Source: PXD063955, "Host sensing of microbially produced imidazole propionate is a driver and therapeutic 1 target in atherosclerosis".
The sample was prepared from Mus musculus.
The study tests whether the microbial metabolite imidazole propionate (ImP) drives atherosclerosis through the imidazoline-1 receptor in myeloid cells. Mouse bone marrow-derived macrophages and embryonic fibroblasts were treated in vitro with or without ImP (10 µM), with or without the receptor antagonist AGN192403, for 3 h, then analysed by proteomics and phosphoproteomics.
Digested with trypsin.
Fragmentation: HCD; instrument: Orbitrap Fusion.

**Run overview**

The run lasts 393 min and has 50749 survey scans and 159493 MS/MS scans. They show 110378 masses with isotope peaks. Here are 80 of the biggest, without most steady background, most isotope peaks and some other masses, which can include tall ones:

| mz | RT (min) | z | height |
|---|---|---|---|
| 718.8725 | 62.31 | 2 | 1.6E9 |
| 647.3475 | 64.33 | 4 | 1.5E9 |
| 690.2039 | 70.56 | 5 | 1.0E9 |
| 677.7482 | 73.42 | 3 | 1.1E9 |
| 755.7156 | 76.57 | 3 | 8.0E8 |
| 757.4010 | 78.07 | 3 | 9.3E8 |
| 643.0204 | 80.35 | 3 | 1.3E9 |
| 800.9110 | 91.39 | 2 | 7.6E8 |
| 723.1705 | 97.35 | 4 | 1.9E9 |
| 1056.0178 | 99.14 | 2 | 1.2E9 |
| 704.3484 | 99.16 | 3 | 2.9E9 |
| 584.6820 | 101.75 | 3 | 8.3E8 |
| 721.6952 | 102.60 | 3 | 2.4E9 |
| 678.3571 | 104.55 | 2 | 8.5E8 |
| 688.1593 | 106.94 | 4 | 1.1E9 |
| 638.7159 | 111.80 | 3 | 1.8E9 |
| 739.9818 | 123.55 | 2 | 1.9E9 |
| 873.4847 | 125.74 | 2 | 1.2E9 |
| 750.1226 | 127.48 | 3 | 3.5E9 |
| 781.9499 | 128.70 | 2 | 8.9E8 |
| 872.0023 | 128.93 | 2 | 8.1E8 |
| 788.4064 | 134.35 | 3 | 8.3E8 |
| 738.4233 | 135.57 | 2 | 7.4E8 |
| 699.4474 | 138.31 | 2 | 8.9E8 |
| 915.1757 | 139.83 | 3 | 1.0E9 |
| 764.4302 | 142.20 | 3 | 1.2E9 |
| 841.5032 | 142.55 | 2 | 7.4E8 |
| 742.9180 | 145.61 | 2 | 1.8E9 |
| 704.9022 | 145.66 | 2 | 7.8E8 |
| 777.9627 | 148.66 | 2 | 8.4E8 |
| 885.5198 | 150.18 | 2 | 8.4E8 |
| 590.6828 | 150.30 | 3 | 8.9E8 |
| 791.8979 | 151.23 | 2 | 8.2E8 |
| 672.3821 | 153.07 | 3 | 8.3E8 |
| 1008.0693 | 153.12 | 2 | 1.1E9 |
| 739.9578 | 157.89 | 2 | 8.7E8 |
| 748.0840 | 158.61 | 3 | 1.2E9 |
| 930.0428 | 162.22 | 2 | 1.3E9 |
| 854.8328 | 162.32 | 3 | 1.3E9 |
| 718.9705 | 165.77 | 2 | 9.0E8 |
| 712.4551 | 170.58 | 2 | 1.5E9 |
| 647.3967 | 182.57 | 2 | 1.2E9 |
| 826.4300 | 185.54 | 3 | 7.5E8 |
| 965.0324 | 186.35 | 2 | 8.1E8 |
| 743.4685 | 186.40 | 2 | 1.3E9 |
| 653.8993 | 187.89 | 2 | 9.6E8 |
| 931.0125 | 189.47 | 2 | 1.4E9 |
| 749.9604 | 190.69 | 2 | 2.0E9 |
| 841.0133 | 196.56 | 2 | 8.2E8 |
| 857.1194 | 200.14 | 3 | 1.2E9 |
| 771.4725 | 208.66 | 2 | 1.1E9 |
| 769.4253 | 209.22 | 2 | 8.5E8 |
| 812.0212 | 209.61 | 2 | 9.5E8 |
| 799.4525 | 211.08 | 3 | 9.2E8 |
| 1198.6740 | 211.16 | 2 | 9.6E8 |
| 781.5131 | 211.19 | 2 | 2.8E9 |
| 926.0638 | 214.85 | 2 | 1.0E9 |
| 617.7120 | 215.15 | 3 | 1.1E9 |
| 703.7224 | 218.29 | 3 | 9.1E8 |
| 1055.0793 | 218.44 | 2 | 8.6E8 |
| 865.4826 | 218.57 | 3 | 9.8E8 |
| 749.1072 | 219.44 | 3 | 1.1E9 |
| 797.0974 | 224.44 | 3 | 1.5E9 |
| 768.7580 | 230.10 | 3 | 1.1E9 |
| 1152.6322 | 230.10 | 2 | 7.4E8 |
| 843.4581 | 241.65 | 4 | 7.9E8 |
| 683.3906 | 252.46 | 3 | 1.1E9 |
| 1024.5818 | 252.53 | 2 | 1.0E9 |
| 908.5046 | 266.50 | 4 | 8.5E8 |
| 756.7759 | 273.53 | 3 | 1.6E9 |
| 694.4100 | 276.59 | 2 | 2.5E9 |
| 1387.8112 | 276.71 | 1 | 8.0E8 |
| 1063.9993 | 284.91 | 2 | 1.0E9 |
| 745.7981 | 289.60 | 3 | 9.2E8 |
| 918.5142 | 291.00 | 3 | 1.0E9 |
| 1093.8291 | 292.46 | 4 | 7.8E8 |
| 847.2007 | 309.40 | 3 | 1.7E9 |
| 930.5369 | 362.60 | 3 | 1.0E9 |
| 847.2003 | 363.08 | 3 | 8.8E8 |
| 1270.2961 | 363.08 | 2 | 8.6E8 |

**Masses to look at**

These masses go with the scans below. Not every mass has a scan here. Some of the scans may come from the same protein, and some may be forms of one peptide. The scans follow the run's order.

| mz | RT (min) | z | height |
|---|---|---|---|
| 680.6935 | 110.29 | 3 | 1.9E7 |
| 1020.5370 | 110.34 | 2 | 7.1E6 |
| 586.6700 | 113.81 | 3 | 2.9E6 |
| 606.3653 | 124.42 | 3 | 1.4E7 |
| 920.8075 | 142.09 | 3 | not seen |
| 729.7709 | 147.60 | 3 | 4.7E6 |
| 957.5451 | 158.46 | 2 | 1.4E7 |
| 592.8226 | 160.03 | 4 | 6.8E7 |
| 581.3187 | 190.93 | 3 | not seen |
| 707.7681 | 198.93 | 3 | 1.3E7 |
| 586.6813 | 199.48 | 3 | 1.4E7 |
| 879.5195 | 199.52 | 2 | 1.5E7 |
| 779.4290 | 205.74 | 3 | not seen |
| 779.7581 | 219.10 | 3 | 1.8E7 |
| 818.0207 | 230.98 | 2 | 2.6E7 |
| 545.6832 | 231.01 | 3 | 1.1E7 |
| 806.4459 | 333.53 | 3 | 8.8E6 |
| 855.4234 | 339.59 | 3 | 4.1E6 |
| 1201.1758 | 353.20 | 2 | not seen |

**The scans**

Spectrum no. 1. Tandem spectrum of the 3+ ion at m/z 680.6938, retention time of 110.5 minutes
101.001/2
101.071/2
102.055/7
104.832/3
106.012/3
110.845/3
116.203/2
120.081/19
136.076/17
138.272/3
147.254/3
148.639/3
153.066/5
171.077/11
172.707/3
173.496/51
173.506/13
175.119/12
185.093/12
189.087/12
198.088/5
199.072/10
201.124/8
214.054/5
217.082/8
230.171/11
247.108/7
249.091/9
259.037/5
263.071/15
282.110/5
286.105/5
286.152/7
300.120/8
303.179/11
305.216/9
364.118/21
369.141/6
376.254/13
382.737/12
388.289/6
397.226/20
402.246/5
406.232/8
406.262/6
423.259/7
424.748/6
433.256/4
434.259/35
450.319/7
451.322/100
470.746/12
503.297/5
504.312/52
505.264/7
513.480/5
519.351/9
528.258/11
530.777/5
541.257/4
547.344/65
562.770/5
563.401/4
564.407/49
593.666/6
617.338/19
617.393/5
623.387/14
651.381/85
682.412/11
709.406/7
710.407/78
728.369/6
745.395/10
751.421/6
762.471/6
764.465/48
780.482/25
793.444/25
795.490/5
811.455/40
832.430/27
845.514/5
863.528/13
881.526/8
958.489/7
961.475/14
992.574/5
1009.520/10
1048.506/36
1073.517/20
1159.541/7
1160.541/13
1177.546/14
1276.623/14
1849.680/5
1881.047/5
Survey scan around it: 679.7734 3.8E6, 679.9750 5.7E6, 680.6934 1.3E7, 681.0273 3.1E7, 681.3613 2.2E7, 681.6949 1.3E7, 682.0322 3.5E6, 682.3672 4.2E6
Assigned peaks:
* 175.119 = y1
* 303.179 = y2
* 402.246 = y3
* 503.297 = y4
* 617.338 = y5
* 745.395 = y6
* 832.430 = y7
* 961.475 = y8
* 1048.506 = y9
* 1177.546 = y10
* 1276.623 = y11
* 376.254 = b1
* 504.312 = b2
* 651.381 = b3
* 764.465 = b4
* 863.528 = b5
* 992.574 = b6
* 286.152 = y2-NH3
* 728.369 = y6-NH3
* 1159.541 = y10-H2O
* 845.514 = b5-H2O
* 623.387 = a3
* 101.071 = immonium Q
* 102.055 = immonium E
* 120.081 = immonium F
* 305.216 = intact tag
Plausible peptides:
1) [TMTpro]-AQFLVESESQNTVQR (confidence 99%)
Probably co-isolated: [TMTpro]-EIYTM[Oxidation]DSTTDIK[TMTpro] [z=3] - y1 451.322, b2 547.344, y2 564.407, b3 710.407, y4 780.482, b4 811.455, y5 881.526, b5 958.489, b6 1073.517

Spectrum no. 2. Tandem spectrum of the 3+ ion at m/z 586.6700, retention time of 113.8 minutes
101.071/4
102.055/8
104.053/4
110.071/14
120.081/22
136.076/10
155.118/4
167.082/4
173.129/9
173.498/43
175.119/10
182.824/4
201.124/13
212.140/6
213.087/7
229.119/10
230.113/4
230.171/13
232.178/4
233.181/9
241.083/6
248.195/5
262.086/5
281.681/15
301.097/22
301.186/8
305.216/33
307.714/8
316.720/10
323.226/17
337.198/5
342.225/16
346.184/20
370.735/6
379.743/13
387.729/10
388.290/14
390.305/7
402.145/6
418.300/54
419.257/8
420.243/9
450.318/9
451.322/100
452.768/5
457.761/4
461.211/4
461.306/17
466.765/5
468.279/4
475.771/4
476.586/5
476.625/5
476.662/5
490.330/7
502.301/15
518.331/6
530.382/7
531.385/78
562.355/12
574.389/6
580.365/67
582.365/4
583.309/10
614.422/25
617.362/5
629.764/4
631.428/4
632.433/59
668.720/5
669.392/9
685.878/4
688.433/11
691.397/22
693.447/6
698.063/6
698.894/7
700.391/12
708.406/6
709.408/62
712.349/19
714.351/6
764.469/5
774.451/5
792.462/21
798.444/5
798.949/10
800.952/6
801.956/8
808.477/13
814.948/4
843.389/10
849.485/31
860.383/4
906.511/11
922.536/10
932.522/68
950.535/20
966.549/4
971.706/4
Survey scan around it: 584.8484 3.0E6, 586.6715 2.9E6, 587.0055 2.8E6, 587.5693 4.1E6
Assigned peaks:
* 451.322 = y1
* 580.365 = y2
* 709.408 = y3
* 808.477 = y4
* 966.549 = y6
* 418.300 = b1
* 531.385 = b2
* 632.433 = b3
* 792.462 = b4
* 849.485 = b5
* 950.535 = b6
* 562.355 = y2-H2O
* 281.681 = y2-H2O²⁺
* 691.397 = y3-H2O
* 614.422 = b3-H2O
* 774.451 = b4-H2O
* 932.522 = b6-H2O
* 390.305 = a1
* 764.469 = a4
* 922.536 = a6
* 173.129 = int(TV-CO)
* 201.124 = int(TV)
* 229.119 = int(VE)
* 262.086 = int(TC[Carbamidomethyl])
* 102.055 = immonium E
* 305.216 = intact tag
Plausible peptides:
1) [TMTpro]-LITC[Carbamidomethyl]GTVEEK[TMTpro] (confidence 99%)

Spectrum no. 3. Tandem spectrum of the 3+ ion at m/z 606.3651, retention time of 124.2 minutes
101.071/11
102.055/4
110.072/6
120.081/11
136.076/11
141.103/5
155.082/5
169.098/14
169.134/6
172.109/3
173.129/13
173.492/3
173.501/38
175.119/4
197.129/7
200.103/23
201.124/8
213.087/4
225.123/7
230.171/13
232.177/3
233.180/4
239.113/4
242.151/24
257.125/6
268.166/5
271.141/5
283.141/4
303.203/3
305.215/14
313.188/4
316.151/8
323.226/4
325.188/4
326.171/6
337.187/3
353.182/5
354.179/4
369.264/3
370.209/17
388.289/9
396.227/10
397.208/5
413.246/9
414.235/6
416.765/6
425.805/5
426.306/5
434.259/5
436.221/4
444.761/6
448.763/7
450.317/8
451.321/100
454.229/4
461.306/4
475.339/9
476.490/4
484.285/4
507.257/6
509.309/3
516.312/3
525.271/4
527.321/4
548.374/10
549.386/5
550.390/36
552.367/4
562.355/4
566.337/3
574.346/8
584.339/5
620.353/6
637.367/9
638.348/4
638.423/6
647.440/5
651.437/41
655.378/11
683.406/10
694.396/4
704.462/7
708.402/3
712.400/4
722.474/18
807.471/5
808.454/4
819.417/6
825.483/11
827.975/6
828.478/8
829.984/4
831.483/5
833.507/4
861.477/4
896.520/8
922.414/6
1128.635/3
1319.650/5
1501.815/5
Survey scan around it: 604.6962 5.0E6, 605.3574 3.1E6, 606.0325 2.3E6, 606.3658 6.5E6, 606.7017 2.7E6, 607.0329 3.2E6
Assigned peaks:
* 451.321 = y1
* 550.390 = y2
* 651.437 = y3
* 722.474 = y4
* 242.151 = b2
* 370.209 = b3
* 584.339 = b5
* 655.378 = b6
* 825.483 = b8
* 896.520 = b9
* 704.462 = y4-H2O
* 833.507 = y5-NH3
* 416.765 = y5-H2O²⁺
* 516.312 = y8-H2O²⁺
* 225.123 = b2-NH3
* 353.182 = b3-NH3
* 637.367 = b6-H2O
* 638.348 = b6-NH3
* 807.471 = b8-H2O
* 808.454 = b8-NH3
* 200.103 = int(GAA)
* 271.141 = int(AAQ)
* 313.188 = int(ALGA)
* 414.235 = int(QLTA)
* 101.071 = immonium Q
* 305.215 = intact tag
Plausible peptides:
1) IQQLTALGAAQATVK[TMTpro] (confidence 98%)

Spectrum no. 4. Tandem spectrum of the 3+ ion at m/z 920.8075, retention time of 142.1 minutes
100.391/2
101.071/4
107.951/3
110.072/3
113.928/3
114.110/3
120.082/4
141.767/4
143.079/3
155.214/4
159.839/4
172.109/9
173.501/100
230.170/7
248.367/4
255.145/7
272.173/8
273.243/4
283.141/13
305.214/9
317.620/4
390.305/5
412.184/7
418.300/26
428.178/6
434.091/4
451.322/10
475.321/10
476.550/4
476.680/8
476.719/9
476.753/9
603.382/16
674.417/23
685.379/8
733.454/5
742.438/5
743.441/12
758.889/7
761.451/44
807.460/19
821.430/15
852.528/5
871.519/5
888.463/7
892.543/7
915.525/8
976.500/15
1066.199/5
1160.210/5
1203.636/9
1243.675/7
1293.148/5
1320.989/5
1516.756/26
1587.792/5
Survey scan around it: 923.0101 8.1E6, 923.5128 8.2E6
Assigned peaks:
* 272.173 = y2
* 685.379 = y5
* 976.500 = y8
* 1203.636 = y10
* 1516.756 = y13
* 758.889 = y13²⁺
* 1587.792 = y14
* 475.321 = b2
* 603.382 = b3
* 674.417 = b4
* 761.451 = b5
* 915.525 = b7
* 1243.675 = b10
* 1293.148 = b22²⁺
* 255.145 = y2-NH3
* 743.441 = b5-H2O
* 733.454 = a5
* 283.141 = int(PGQ)
* 412.184 = int(PGQE)
* 428.178 = int(PSEN)
* 101.071 = immonium Q
* 110.072 = immonium H
* 120.082 = immonium F
* 305.214 = intact tag
Plausible peptides:
1) [TMTpro]-GLQASPGQEAPSENLGSFHYLPR with an M+1 precursor (confidence 98%)

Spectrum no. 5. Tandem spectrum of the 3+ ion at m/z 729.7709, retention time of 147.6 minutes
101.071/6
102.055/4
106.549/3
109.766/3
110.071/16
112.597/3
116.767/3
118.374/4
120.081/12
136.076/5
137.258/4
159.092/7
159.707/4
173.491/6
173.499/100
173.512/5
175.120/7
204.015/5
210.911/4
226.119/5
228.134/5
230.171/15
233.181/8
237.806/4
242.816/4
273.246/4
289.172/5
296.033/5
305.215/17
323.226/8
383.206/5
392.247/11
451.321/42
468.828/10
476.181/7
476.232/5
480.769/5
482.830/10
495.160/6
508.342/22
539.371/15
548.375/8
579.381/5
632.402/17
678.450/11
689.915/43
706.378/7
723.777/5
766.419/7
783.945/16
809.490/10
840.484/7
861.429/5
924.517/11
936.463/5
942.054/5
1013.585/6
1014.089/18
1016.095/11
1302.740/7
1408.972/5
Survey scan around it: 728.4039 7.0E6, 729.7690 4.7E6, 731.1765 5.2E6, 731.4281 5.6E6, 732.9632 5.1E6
Assigned peaks:
* 451.321 = y1
* 508.342 = y2
* 678.450 = y4
* 809.490 = y5
* 924.517 = y6
* 482.830 = b4²⁺
* 539.371 = b5²⁺
* 632.402 = b7²⁺
* 689.915 = b8²⁺
* 783.945 = b10²⁺
* 840.484 = b11²⁺
* 228.134 = int(GGI)
* 305.215 = intact tag
Plausible peptides:
1) [TMTpro]-K[TMTpro]GGILADDMGLGK[TMTpro] (confidence 99%)

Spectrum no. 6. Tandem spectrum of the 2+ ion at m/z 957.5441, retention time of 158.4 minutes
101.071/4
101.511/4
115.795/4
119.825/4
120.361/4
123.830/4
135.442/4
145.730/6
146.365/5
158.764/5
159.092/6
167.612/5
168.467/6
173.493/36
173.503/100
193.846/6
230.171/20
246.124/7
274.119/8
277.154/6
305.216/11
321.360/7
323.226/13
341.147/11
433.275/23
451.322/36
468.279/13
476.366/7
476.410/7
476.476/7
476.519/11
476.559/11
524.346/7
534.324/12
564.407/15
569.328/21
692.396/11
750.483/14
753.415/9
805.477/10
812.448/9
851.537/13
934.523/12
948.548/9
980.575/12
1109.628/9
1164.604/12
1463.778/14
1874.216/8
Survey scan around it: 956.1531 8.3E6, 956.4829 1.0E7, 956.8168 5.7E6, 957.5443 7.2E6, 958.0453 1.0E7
Assigned peaks:
* 451.322 = y1
* 564.407 = y2
* 750.483 = y3
* 851.537 = y4
* 980.575 = y5
* 1109.628 = y6
* 433.275 = b1
* 534.324 = b2
* 692.396 = b4
* 805.477 = b5
* 934.523 = b6
* 1164.604 = b8
* 1463.778 = b10
* 948.548 = prec-H2O²⁺
* 101.071 = immonium Q
* 159.092 = immonium W
* 305.216 = intact tag
Plausible peptides:
1) [TMTpro]-QTTGIEETWLK[TMTpro] (confidence 99%)

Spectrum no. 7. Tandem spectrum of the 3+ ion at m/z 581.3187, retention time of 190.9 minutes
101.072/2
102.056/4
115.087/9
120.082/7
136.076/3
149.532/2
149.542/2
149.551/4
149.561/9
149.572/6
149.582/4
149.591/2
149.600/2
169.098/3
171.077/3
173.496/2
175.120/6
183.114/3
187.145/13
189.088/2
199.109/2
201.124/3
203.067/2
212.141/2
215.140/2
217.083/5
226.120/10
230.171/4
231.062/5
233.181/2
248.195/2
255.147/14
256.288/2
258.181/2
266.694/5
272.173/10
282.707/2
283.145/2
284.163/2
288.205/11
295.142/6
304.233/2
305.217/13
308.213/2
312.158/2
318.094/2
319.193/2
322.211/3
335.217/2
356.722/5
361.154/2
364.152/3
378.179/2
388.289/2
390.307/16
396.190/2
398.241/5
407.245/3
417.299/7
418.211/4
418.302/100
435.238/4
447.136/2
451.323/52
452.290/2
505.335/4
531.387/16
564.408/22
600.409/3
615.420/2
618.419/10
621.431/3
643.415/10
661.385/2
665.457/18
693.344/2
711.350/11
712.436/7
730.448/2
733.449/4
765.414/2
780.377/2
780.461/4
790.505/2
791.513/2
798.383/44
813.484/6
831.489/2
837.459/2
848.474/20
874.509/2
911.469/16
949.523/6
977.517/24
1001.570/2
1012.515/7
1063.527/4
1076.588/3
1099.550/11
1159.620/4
Assigned peaks:
* 175.120 = y1
* 272.173 = y2
* 435.238 = y3
* 711.350 = y5
* 798.383 = y6
* 911.469 = y7
* 1012.515 = y8
* 1099.550 = y9
* 418.302 = b1
* 643.415 = b3
* 730.448 = b4
* 831.489 = b5
* 255.147 = y2-NH3
* 418.211 = y3-NH3
* 283.145 = y4-NH3²⁺
* 693.344 = y5-H2O
* 780.377 = y6-H2O
* 712.436 = b4-H2O
* 813.484 = b5-H2O
* 390.307 = a1
* 615.420 = a3
* 171.077 = int(ST-H2O)
* 183.114 = int(LS-H2O)
* 187.145 = int(TL-CO)
* 189.088 = int(ST)
* 201.124 = int(LS)
* 215.140 = int(TL)
* 217.083 = int(SE)
* 226.120 = int(PQ)
* 364.152 = int(SEF)
* 101.072 = immonium Q
* 102.056 = immonium E
* 120.082 = immonium F
* 136.076 = immonium Y
* 305.217 = intact tag
Plausible peptides:
1) [TMTpro]-IPQSTLSEFYPR (confidence 99%)

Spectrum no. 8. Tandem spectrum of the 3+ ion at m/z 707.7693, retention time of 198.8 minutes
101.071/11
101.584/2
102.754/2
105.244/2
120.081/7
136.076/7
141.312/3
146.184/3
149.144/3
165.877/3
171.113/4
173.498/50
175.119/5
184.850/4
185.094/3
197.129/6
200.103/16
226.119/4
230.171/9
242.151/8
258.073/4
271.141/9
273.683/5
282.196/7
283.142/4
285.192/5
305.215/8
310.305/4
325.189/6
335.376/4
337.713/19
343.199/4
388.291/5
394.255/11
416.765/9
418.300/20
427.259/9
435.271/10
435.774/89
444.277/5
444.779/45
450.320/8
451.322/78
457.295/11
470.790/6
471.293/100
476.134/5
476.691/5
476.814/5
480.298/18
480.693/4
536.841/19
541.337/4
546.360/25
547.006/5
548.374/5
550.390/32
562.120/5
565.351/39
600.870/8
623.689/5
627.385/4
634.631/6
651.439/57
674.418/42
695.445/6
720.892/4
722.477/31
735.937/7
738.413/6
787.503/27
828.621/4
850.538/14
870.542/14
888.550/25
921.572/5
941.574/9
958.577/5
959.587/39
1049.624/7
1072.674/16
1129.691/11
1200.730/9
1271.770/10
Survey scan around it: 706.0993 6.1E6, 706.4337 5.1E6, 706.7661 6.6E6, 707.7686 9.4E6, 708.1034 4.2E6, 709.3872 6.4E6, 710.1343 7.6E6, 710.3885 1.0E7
Compared with scan 3, this peptide measures about 304.21 Da heavier. Shared peaks include that scan's y1, y2, y3 and y4. Shifted by that mass: that scan's b2 to 546.360, b3 to 674.418, b5 to 888.550, b6 to 959.587, b8 to 1129.691.
Assigned peaks:
* 451.322 = y1
* 550.390 = y2
* 651.439 = y3
* 722.477 = y4
* 850.538 = y5
* 921.572 = y6
* 1049.624 = y8
* 418.300 = b1
* 546.360 = b2
* 674.418 = b3
* 787.503 = b4
* 888.550 = b5
* 959.587 = b6
* 1072.674 = b7
* 1129.691 = b8
* 1200.730 = b9
* 1271.770 = b10
* 416.765 = y5-H2O²⁺
* 870.542 = b5-H2O
* 941.574 = b6-H2O
* 171.113 = int(LG)
* 200.103 = int(AQ)
* 242.151 = int(QL)
* 271.141 = int(AAQ)
* 325.189 = int(QLT-H2O)
* 343.199 = int(QLT)
* 101.071 = immonium Q
* 305.215 = intact tag
Plausible peptides:
1) [TMTpro]-IQQLTALGAAQATVK[TMTpro] (confidence 99%)

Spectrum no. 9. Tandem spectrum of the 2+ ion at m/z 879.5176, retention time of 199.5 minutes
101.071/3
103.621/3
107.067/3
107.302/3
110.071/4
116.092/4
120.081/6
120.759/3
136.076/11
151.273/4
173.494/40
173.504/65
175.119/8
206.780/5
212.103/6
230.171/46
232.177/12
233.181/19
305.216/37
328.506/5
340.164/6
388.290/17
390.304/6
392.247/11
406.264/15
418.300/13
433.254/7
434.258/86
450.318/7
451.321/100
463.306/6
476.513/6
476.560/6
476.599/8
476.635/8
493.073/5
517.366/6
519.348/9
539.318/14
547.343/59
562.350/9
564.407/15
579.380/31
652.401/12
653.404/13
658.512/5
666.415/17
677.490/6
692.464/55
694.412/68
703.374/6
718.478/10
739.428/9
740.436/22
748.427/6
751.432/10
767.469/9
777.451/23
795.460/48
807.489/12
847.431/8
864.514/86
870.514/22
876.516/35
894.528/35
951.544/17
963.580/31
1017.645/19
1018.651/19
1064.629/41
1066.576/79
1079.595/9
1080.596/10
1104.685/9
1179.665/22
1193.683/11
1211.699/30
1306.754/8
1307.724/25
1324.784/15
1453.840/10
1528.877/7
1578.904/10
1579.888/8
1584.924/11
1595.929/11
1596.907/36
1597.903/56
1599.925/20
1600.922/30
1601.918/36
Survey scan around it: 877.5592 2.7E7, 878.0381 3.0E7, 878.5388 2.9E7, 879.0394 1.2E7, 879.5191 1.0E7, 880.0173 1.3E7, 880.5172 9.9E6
Assigned peaks:
* 451.321 = y1
* 579.380 = y2
* 692.464 = y3
* 807.489 = y4
* 864.514 = y5
* 963.580 = y6
* 1064.629 = y7
* 1211.699 = y8
* 1324.784 = y9
* 434.258 = b1
* 547.343 = b2
* 694.412 = b3
* 795.460 = b4
* 894.528 = b5
* 951.544 = b6
* 1066.576 = b7
* 1179.665 = b8
* 1307.724 = b9
* 562.350 = y2-NH3
* 1193.683 = y8-H2O
* 777.451 = b4-H2O
* 876.516 = b5-H2O
* 406.264 = a1
* 519.348 = a2
* 666.415 = a3
* 767.469 = a4
* 870.514 = prec-H2O²⁺
* 101.071 = immonium Q
* 120.081 = immonium F
* 305.216 = intact tag
Plausible peptides:
1) [TMTpro]-ELFTVGDLQK[TMTpro] (confidence 99%)

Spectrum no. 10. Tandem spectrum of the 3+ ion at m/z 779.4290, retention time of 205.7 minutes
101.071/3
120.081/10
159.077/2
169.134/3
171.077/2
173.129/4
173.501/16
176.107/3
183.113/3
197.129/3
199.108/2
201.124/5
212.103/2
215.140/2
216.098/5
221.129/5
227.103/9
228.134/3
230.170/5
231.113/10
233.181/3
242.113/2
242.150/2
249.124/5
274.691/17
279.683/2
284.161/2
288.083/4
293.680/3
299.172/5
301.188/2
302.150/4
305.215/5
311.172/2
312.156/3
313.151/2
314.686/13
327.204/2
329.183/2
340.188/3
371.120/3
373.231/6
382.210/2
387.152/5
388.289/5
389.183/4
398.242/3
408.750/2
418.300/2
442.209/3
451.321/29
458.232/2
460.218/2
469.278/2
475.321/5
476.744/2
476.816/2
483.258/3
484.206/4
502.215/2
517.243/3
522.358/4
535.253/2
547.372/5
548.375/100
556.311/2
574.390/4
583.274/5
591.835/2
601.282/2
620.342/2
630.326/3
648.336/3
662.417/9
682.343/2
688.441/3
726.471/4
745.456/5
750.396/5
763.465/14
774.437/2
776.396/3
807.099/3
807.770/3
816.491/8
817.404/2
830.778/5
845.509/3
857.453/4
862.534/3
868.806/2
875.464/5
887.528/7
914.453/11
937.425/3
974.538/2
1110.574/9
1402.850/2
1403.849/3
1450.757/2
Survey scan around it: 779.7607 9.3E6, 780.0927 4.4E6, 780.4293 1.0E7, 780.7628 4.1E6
Assigned peaks:
* 817.404 = y9
* 914.453 = y10
* 1110.574 = y12
* 475.321 = b2
* 574.390 = b3
* 745.456 = b5
* 816.491 = b6
* 887.528 = b7
* 305.215 = intact tag
Plausible peptides:
1) [TMTpro]-GIVNGAAPELPVPTGGPMAGAR (confidence 90%)

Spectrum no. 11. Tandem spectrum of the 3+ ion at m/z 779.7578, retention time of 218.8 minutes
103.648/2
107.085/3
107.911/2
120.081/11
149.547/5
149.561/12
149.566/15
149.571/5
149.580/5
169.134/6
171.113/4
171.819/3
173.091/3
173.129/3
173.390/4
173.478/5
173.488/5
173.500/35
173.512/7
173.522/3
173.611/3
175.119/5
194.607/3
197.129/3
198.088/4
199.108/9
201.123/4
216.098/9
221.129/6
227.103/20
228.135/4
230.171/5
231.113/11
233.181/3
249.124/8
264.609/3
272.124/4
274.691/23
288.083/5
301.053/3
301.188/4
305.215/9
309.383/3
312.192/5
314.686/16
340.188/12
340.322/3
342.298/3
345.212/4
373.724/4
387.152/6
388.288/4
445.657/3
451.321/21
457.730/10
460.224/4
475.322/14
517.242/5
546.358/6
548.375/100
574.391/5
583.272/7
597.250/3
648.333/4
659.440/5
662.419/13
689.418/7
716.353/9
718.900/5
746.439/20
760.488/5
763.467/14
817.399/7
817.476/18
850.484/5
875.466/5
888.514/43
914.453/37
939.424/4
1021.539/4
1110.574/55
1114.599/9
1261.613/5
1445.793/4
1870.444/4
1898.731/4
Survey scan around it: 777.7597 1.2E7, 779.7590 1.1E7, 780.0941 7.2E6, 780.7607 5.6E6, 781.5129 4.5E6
Against scan 10, the neutral mass is about 0.99 Da heavier. Shared peaks include scan 10's b2, b3, y9, y10 and y12. Moved by the same mass: that scan's b5 to 746.439, b6 to 817.476, b7 to 888.514.
Assigned peaks:
* 175.119 = y1
* 716.353 = y8
* 817.399 = y9
* 914.453 = y10
* 457.730 = y10²⁺
* 1110.574 = y12
* 475.322 = b2
* 574.391 = b3
* 689.418 = b4
* 746.439 = b5
* 817.476 = b6
* 888.514 = b7
* 1114.599 = b9
* 198.088 = int(TGG-H2O)
* 216.098 = int(TGG)
* 272.124 = int(VN[Deamidated]G)
* 340.188 = int(PEL)
* 305.215 = intact tag
Plausible peptides:
1) [TMTpro]-GIVN[Deamidated]GAAPELPVPTGGPMAGAR (confidence 99%)

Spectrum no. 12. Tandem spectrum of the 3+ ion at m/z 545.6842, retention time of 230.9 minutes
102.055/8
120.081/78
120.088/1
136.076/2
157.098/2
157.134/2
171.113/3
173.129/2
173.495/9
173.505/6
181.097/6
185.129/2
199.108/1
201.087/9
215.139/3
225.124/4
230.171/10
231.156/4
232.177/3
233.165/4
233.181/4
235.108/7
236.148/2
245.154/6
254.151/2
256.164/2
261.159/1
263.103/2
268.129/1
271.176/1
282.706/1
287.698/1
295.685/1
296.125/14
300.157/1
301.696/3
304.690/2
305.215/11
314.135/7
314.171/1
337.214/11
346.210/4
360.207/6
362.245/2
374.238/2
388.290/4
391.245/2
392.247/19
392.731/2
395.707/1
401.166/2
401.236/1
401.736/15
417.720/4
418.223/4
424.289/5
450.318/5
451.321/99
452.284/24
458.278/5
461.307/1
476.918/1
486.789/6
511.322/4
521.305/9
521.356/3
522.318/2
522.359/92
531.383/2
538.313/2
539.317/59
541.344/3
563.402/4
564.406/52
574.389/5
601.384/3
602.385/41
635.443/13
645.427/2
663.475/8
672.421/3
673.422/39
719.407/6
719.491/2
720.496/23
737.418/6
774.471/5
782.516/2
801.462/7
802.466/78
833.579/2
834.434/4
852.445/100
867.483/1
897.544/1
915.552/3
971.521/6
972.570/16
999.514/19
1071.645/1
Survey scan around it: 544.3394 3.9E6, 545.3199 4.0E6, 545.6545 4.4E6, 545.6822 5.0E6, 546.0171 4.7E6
Assigned peaks:
* 451.321 = y1
* 564.406 = y2
* 282.706 = y2²⁺
* 663.475 = y3
* 720.496 = y4
* 833.579 = y5
* 392.247 = b1
* 602.385 = b3
* 673.422 = b4
* 802.466 = b5
* 915.552 = b6
* 972.570 = b7
* 1071.645 = b8
* 897.544 = b6-H2O
* 461.307 = a2
* 574.389 = a3
* 645.427 = a4
* 774.471 = a5
* 300.157 = int(ELG)
* 314.171 = int(LAE)
* 102.055 = immonium E
* 305.215 = intact tag
Plausible peptides:
1) [TMTpro]-SPLAELGVLK[TMTpro] (confidence 99%)
Probably co-isolated: [TMTpro]-FSPTDFLAK[TMTpro] [z=3] - y2 522.359, b2 539.317, y3 635.443, b4 737.418, y4 782.516, b5 852.445, b6 999.514

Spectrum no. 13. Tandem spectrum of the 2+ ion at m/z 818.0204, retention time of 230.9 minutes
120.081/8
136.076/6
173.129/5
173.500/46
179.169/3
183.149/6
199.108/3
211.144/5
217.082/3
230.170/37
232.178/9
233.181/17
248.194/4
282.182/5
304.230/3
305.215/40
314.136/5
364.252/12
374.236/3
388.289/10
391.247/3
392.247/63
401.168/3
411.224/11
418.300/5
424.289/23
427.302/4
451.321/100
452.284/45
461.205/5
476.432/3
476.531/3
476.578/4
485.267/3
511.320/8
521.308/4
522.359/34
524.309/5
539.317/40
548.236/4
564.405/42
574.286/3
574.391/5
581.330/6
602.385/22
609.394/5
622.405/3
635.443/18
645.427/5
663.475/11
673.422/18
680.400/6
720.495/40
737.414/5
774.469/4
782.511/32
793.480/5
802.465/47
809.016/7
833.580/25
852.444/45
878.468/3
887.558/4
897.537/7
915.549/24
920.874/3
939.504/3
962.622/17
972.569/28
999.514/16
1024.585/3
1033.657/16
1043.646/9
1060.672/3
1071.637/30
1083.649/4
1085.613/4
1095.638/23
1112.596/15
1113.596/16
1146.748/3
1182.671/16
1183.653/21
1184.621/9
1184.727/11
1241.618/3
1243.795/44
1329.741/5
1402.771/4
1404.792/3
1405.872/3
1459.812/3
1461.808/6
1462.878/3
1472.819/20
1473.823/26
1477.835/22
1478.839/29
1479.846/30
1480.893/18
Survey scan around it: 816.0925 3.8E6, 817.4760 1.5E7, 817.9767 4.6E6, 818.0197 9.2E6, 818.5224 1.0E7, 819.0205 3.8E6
Same neutral mass as scan 12, at another charge and at about the same time. Recurring here: that scan's b6, b7, b8, y1, y2, y3, y4 and y5.
Assigned peaks:
* 451.321 = y1
* 564.405 = y2
* 663.475 = y3
* 720.495 = y4
* 833.580 = y5
* 962.622 = y6
* 1033.657 = y7
* 1146.748 = y8
* 1243.795 = y9
* 622.405 = y9²⁺
* 392.247 = b1
* 602.385 = b3
* 673.422 = b4
* 802.465 = b5
* 915.549 = b6
* 972.569 = b7
* 1071.637 = b8
* 1184.727 = b9
* 897.537 = b6-H2O
* 364.252 = a1
* 574.391 = a3
* 645.427 = a4
* 774.469 = a5
* 887.558 = a6
* 1043.646 = a8
* 809.016 = prec-H2O²⁺
* 282.182 = int(PLA)
* 411.224 = int(PLAE)
* 524.309 = int(PLAEL)
* 581.330 = int(PLAELG)
* 305.215 = intact tag
Plausible peptides:
1) [TMTpro]-SPLAELGVLK[TMTpro] (confidence 99%)
Probably co-isolated: [TMTpro]-FSPTDFLAK[TMTpro] [z=2] - y2 522.359, b2 539.317, y3 635.443, b4 737.414, y4 782.511, b5 852.444, b6 999.514, y7 1095.638, b7 1112.596, y8 1182.671

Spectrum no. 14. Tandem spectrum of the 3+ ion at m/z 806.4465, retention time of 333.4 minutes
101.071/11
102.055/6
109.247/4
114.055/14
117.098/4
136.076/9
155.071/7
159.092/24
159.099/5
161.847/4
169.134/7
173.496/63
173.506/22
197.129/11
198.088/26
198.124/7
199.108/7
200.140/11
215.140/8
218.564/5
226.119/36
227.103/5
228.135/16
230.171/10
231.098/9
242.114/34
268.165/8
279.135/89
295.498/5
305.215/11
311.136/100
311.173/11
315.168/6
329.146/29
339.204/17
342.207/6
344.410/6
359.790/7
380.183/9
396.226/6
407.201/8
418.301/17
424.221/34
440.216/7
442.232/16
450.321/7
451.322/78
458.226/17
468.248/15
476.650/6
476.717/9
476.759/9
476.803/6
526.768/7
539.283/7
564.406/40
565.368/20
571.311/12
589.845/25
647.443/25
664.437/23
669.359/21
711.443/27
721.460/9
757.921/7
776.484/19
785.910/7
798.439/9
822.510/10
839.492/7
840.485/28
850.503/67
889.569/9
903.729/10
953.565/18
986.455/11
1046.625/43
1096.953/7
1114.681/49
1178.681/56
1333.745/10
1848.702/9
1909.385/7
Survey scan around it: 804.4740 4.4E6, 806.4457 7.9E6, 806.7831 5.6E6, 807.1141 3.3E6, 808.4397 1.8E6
Assigned peaks:
* 451.322 = y1
* 564.406 = y2
* 711.443 = y3
* 840.485 = y4
* 953.565 = y5
* 1178.681 = y7
* 589.845 = y7²⁺
* 114.055 = b1
* 242.114 = b2
* 329.146 = b3
* 442.232 = b4
* 669.359 = b6
* 647.443 = y3-CH4SO
* 776.484 = y4-CH4SO
* 889.569 = y5-CH4SO
* 1114.681 = y7-CH4SO
* 311.136 = b3-H2O
* 424.221 = b4-H2O
* 315.168 = int(SIN)
* 339.204 = int(LPQ)
* 458.226 = int(NITE)
* 468.248 = int(PQLE)
* 101.071 = immonium Q
* 102.055 = immonium E
* 305.215 = intact tag
Plausible peptides:
1) [Acetyl]-AQSINITELNLPQLEM[Oxidation]LK[TMTpro] (confidence 99%)

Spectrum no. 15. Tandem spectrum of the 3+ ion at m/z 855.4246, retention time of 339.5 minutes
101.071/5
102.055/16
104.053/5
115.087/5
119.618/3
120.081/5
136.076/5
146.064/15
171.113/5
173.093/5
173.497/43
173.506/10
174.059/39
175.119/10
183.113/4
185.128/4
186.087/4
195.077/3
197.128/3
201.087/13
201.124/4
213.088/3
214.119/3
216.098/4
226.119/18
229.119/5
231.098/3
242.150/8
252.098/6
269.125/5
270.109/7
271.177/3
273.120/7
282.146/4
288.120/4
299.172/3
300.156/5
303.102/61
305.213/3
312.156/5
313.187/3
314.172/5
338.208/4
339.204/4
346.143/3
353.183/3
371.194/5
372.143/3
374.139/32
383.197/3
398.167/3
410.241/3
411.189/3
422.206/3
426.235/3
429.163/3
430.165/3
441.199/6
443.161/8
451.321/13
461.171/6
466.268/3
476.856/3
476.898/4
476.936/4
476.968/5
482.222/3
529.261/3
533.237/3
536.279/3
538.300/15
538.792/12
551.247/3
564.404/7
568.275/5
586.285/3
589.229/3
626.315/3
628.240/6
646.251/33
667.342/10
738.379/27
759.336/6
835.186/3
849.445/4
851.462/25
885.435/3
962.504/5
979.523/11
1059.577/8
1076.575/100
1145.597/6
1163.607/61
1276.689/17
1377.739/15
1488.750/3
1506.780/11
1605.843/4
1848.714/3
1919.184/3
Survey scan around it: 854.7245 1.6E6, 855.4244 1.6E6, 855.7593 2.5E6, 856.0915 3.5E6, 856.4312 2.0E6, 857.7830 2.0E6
Assigned peaks:
* 175.119 = y1
* 538.300 = y4
* 667.342 = y5
* 738.379 = y6
* 851.462 = y7
* 426.235 = y7²⁺
* 979.523 = y8
* 1076.575 = y9
* 538.792 = y9²⁺
* 1163.607 = y10
* 1276.689 = y11
* 1377.739 = y12
* 1506.780 = y13
* 1605.843 = y14
* 174.059 = b1
* 303.102 = b2
* 374.139 = b3
* 461.171 = b4
* 589.229 = b5
* 646.251 = b6
* 759.336 = b7
* 271.177 = y2-NH3
* 962.504 = y8-NH3
* 1145.597 = y10-H2O
* 443.161 = b4-H2O
* 628.240 = b6-H2O
* 146.064 = a1
* 346.143 = a3
* 171.113 = int(GL)
* 173.093 = int(EA-CO)
* 183.113 = int(LS-H2O)
* 185.128 = int(LA)
* 186.087 = int(QG)
* 201.087 = int(EA)
* 201.124 = int(LS)
* 213.088 = int(ET-H2O)
* 216.098 = int(SQ)
* 226.119 = int(PQ)
* 229.119 = int(EV)
* 231.098 = int(ET)
* 242.150 = int(QL)
* 270.109 = int(EAS-H2O)
* 273.120 = int(SQG)
* 282.146 = int(AEV-H2O)
* 288.120 = int(EAS)
* 299.172 = int(QGL)
* 300.156 = int(AEV)
* 313.187 = int(QLA)
* 314.172 = int(LAE)
* 339.204 = int(PQL)
* 371.194 = int(GLAE)
* 410.241 = int(PQLA)
* 626.315 = int(PQLAES)
* 101.071 = immonium Q
* 102.055 = immonium E
* 104.053 = immonium M
* 136.076 = immonium Y
Plausible peptides:
1) [Acetyl]-MEASQGLAEVETLSPQLAESYLR (confidence 99%)

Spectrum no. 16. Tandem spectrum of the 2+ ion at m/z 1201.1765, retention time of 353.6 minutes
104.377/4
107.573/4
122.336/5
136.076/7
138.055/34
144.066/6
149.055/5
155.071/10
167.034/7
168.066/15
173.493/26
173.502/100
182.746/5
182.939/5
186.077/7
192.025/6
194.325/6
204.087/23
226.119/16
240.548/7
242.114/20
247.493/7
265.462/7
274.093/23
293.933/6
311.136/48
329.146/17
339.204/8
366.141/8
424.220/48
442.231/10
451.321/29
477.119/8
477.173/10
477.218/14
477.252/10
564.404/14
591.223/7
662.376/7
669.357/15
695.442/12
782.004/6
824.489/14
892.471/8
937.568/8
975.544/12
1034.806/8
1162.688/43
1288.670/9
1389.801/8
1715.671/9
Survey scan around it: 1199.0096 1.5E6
Compared with scan 14, this peptide measures about 15.98 Da lighter. Recurring here: that scan's b2, b3, b4, b6, y1 and y2. Shifted by that mass: scan 14's y4 to 824.489, y5 to 937.568, y7 to 1162.688.
Assigned peaks:
* 451.321 = y1
* 564.404 = y2
* 695.442 = y3
* 824.489 = y4
* 937.568 = y5
* 1162.688 = y7
* 1389.801 = y9
* 242.114 = b2
* 329.146 = b3
* 442.231 = b4
* 669.357 = b6
* 311.136 = b3-H2O
* 424.220 = b4-H2O
* 339.204 = int(LPQ)
Plausible peptides:
1) [Acetyl]-AQSINITELNLPQLEMLK[TMTpro] (confidence 90%)

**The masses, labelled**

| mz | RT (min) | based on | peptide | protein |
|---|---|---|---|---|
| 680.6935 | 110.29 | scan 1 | [TMTpro]-AQFLVESESQNTVQR | Ercc6l |
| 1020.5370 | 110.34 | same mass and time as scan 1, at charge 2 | [TMTpro]-AQFLVESESQNTVQR | Ercc6l |
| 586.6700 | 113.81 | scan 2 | [TMTpro]-LITC[Carbamidomethyl]GTVEEK[TMTpro] | Ercc6l |
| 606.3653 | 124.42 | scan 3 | IQQLTALGAAQATVK[TMTpro] | Pfdn5 |
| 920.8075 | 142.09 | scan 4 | [TMTpro]-GLQASPGQEAPSENLGSFHYLPR with an M+1 precursor | Ercc6l |
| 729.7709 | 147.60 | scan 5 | [TMTpro]-K[TMTpro]GGILADDMGLGK[TMTpro] | Ercc6l |
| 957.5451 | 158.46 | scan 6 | [TMTpro]-QTTGIEETWLK[TMTpro] | Ercc6l |
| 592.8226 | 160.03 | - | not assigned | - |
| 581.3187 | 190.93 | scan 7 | [TMTpro]-IPQSTLSEFYPR | Atp6v1b2 |
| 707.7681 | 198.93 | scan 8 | [TMTpro]-IQQLTALGAAQATVK[TMTpro] | Pfdn5 |
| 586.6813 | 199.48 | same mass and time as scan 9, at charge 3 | [TMTpro]-ELFTVGDLQK[TMTpro] | Ercc6l |
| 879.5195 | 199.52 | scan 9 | [TMTpro]-ELFTVGDLQK[TMTpro] | Ercc6l |
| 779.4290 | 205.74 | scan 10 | [TMTpro]-GIVNGAAPELPVPTGGPMAGAR | Atp6v1b2 |
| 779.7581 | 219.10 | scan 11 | [TMTpro]-GIVN[Deamidated]GAAPELPVPTGGPMAGAR | Atp6v1b2 |
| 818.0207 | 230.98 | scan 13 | [TMTpro]-SPLAELGVLK[TMTpro] | Ercc6l |
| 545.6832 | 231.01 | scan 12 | [TMTpro]-SPLAELGVLK[TMTpro] | Ercc6l |
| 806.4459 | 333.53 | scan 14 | [Acetyl]-AQSINITELNLPQLEM[Oxidation]LK[TMTpro] | Pfdn5 |
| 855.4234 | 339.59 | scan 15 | [Acetyl]-MEASQGLAEVETLSPQLAESYLR | Ercc6l |
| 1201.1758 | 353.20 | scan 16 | [Acetyl]-AQSINITELNLPQLEMLK[TMTpro] | Pfdn5 |

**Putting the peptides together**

- Scans 1, 2, 4, 5, 6, 9, 12, 13 and 15: 8 peptides of DNA excision repair protein ERCC-6-like (Ercc6l, Q8BHK9). These scans cover residues 1-23, 117-129, 400-409, 587-596, 629-638, 707-732 and 848-870 of its 1240 residues.
- Scans 3, 8, 14 and 16: 2 peptides of Prefoldin subunit 5 (Pfdn5, Q9WU28). These scans cover residues 2-19 and 139-153 of its 154 residues.
- Scans 7, 10 and 11: 2 peptides of V-type proton ATPase subunit B, brain isoform (Atp6v1b2, P62814). These scans cover residues 8-29 and 495-506 of its 511 residues.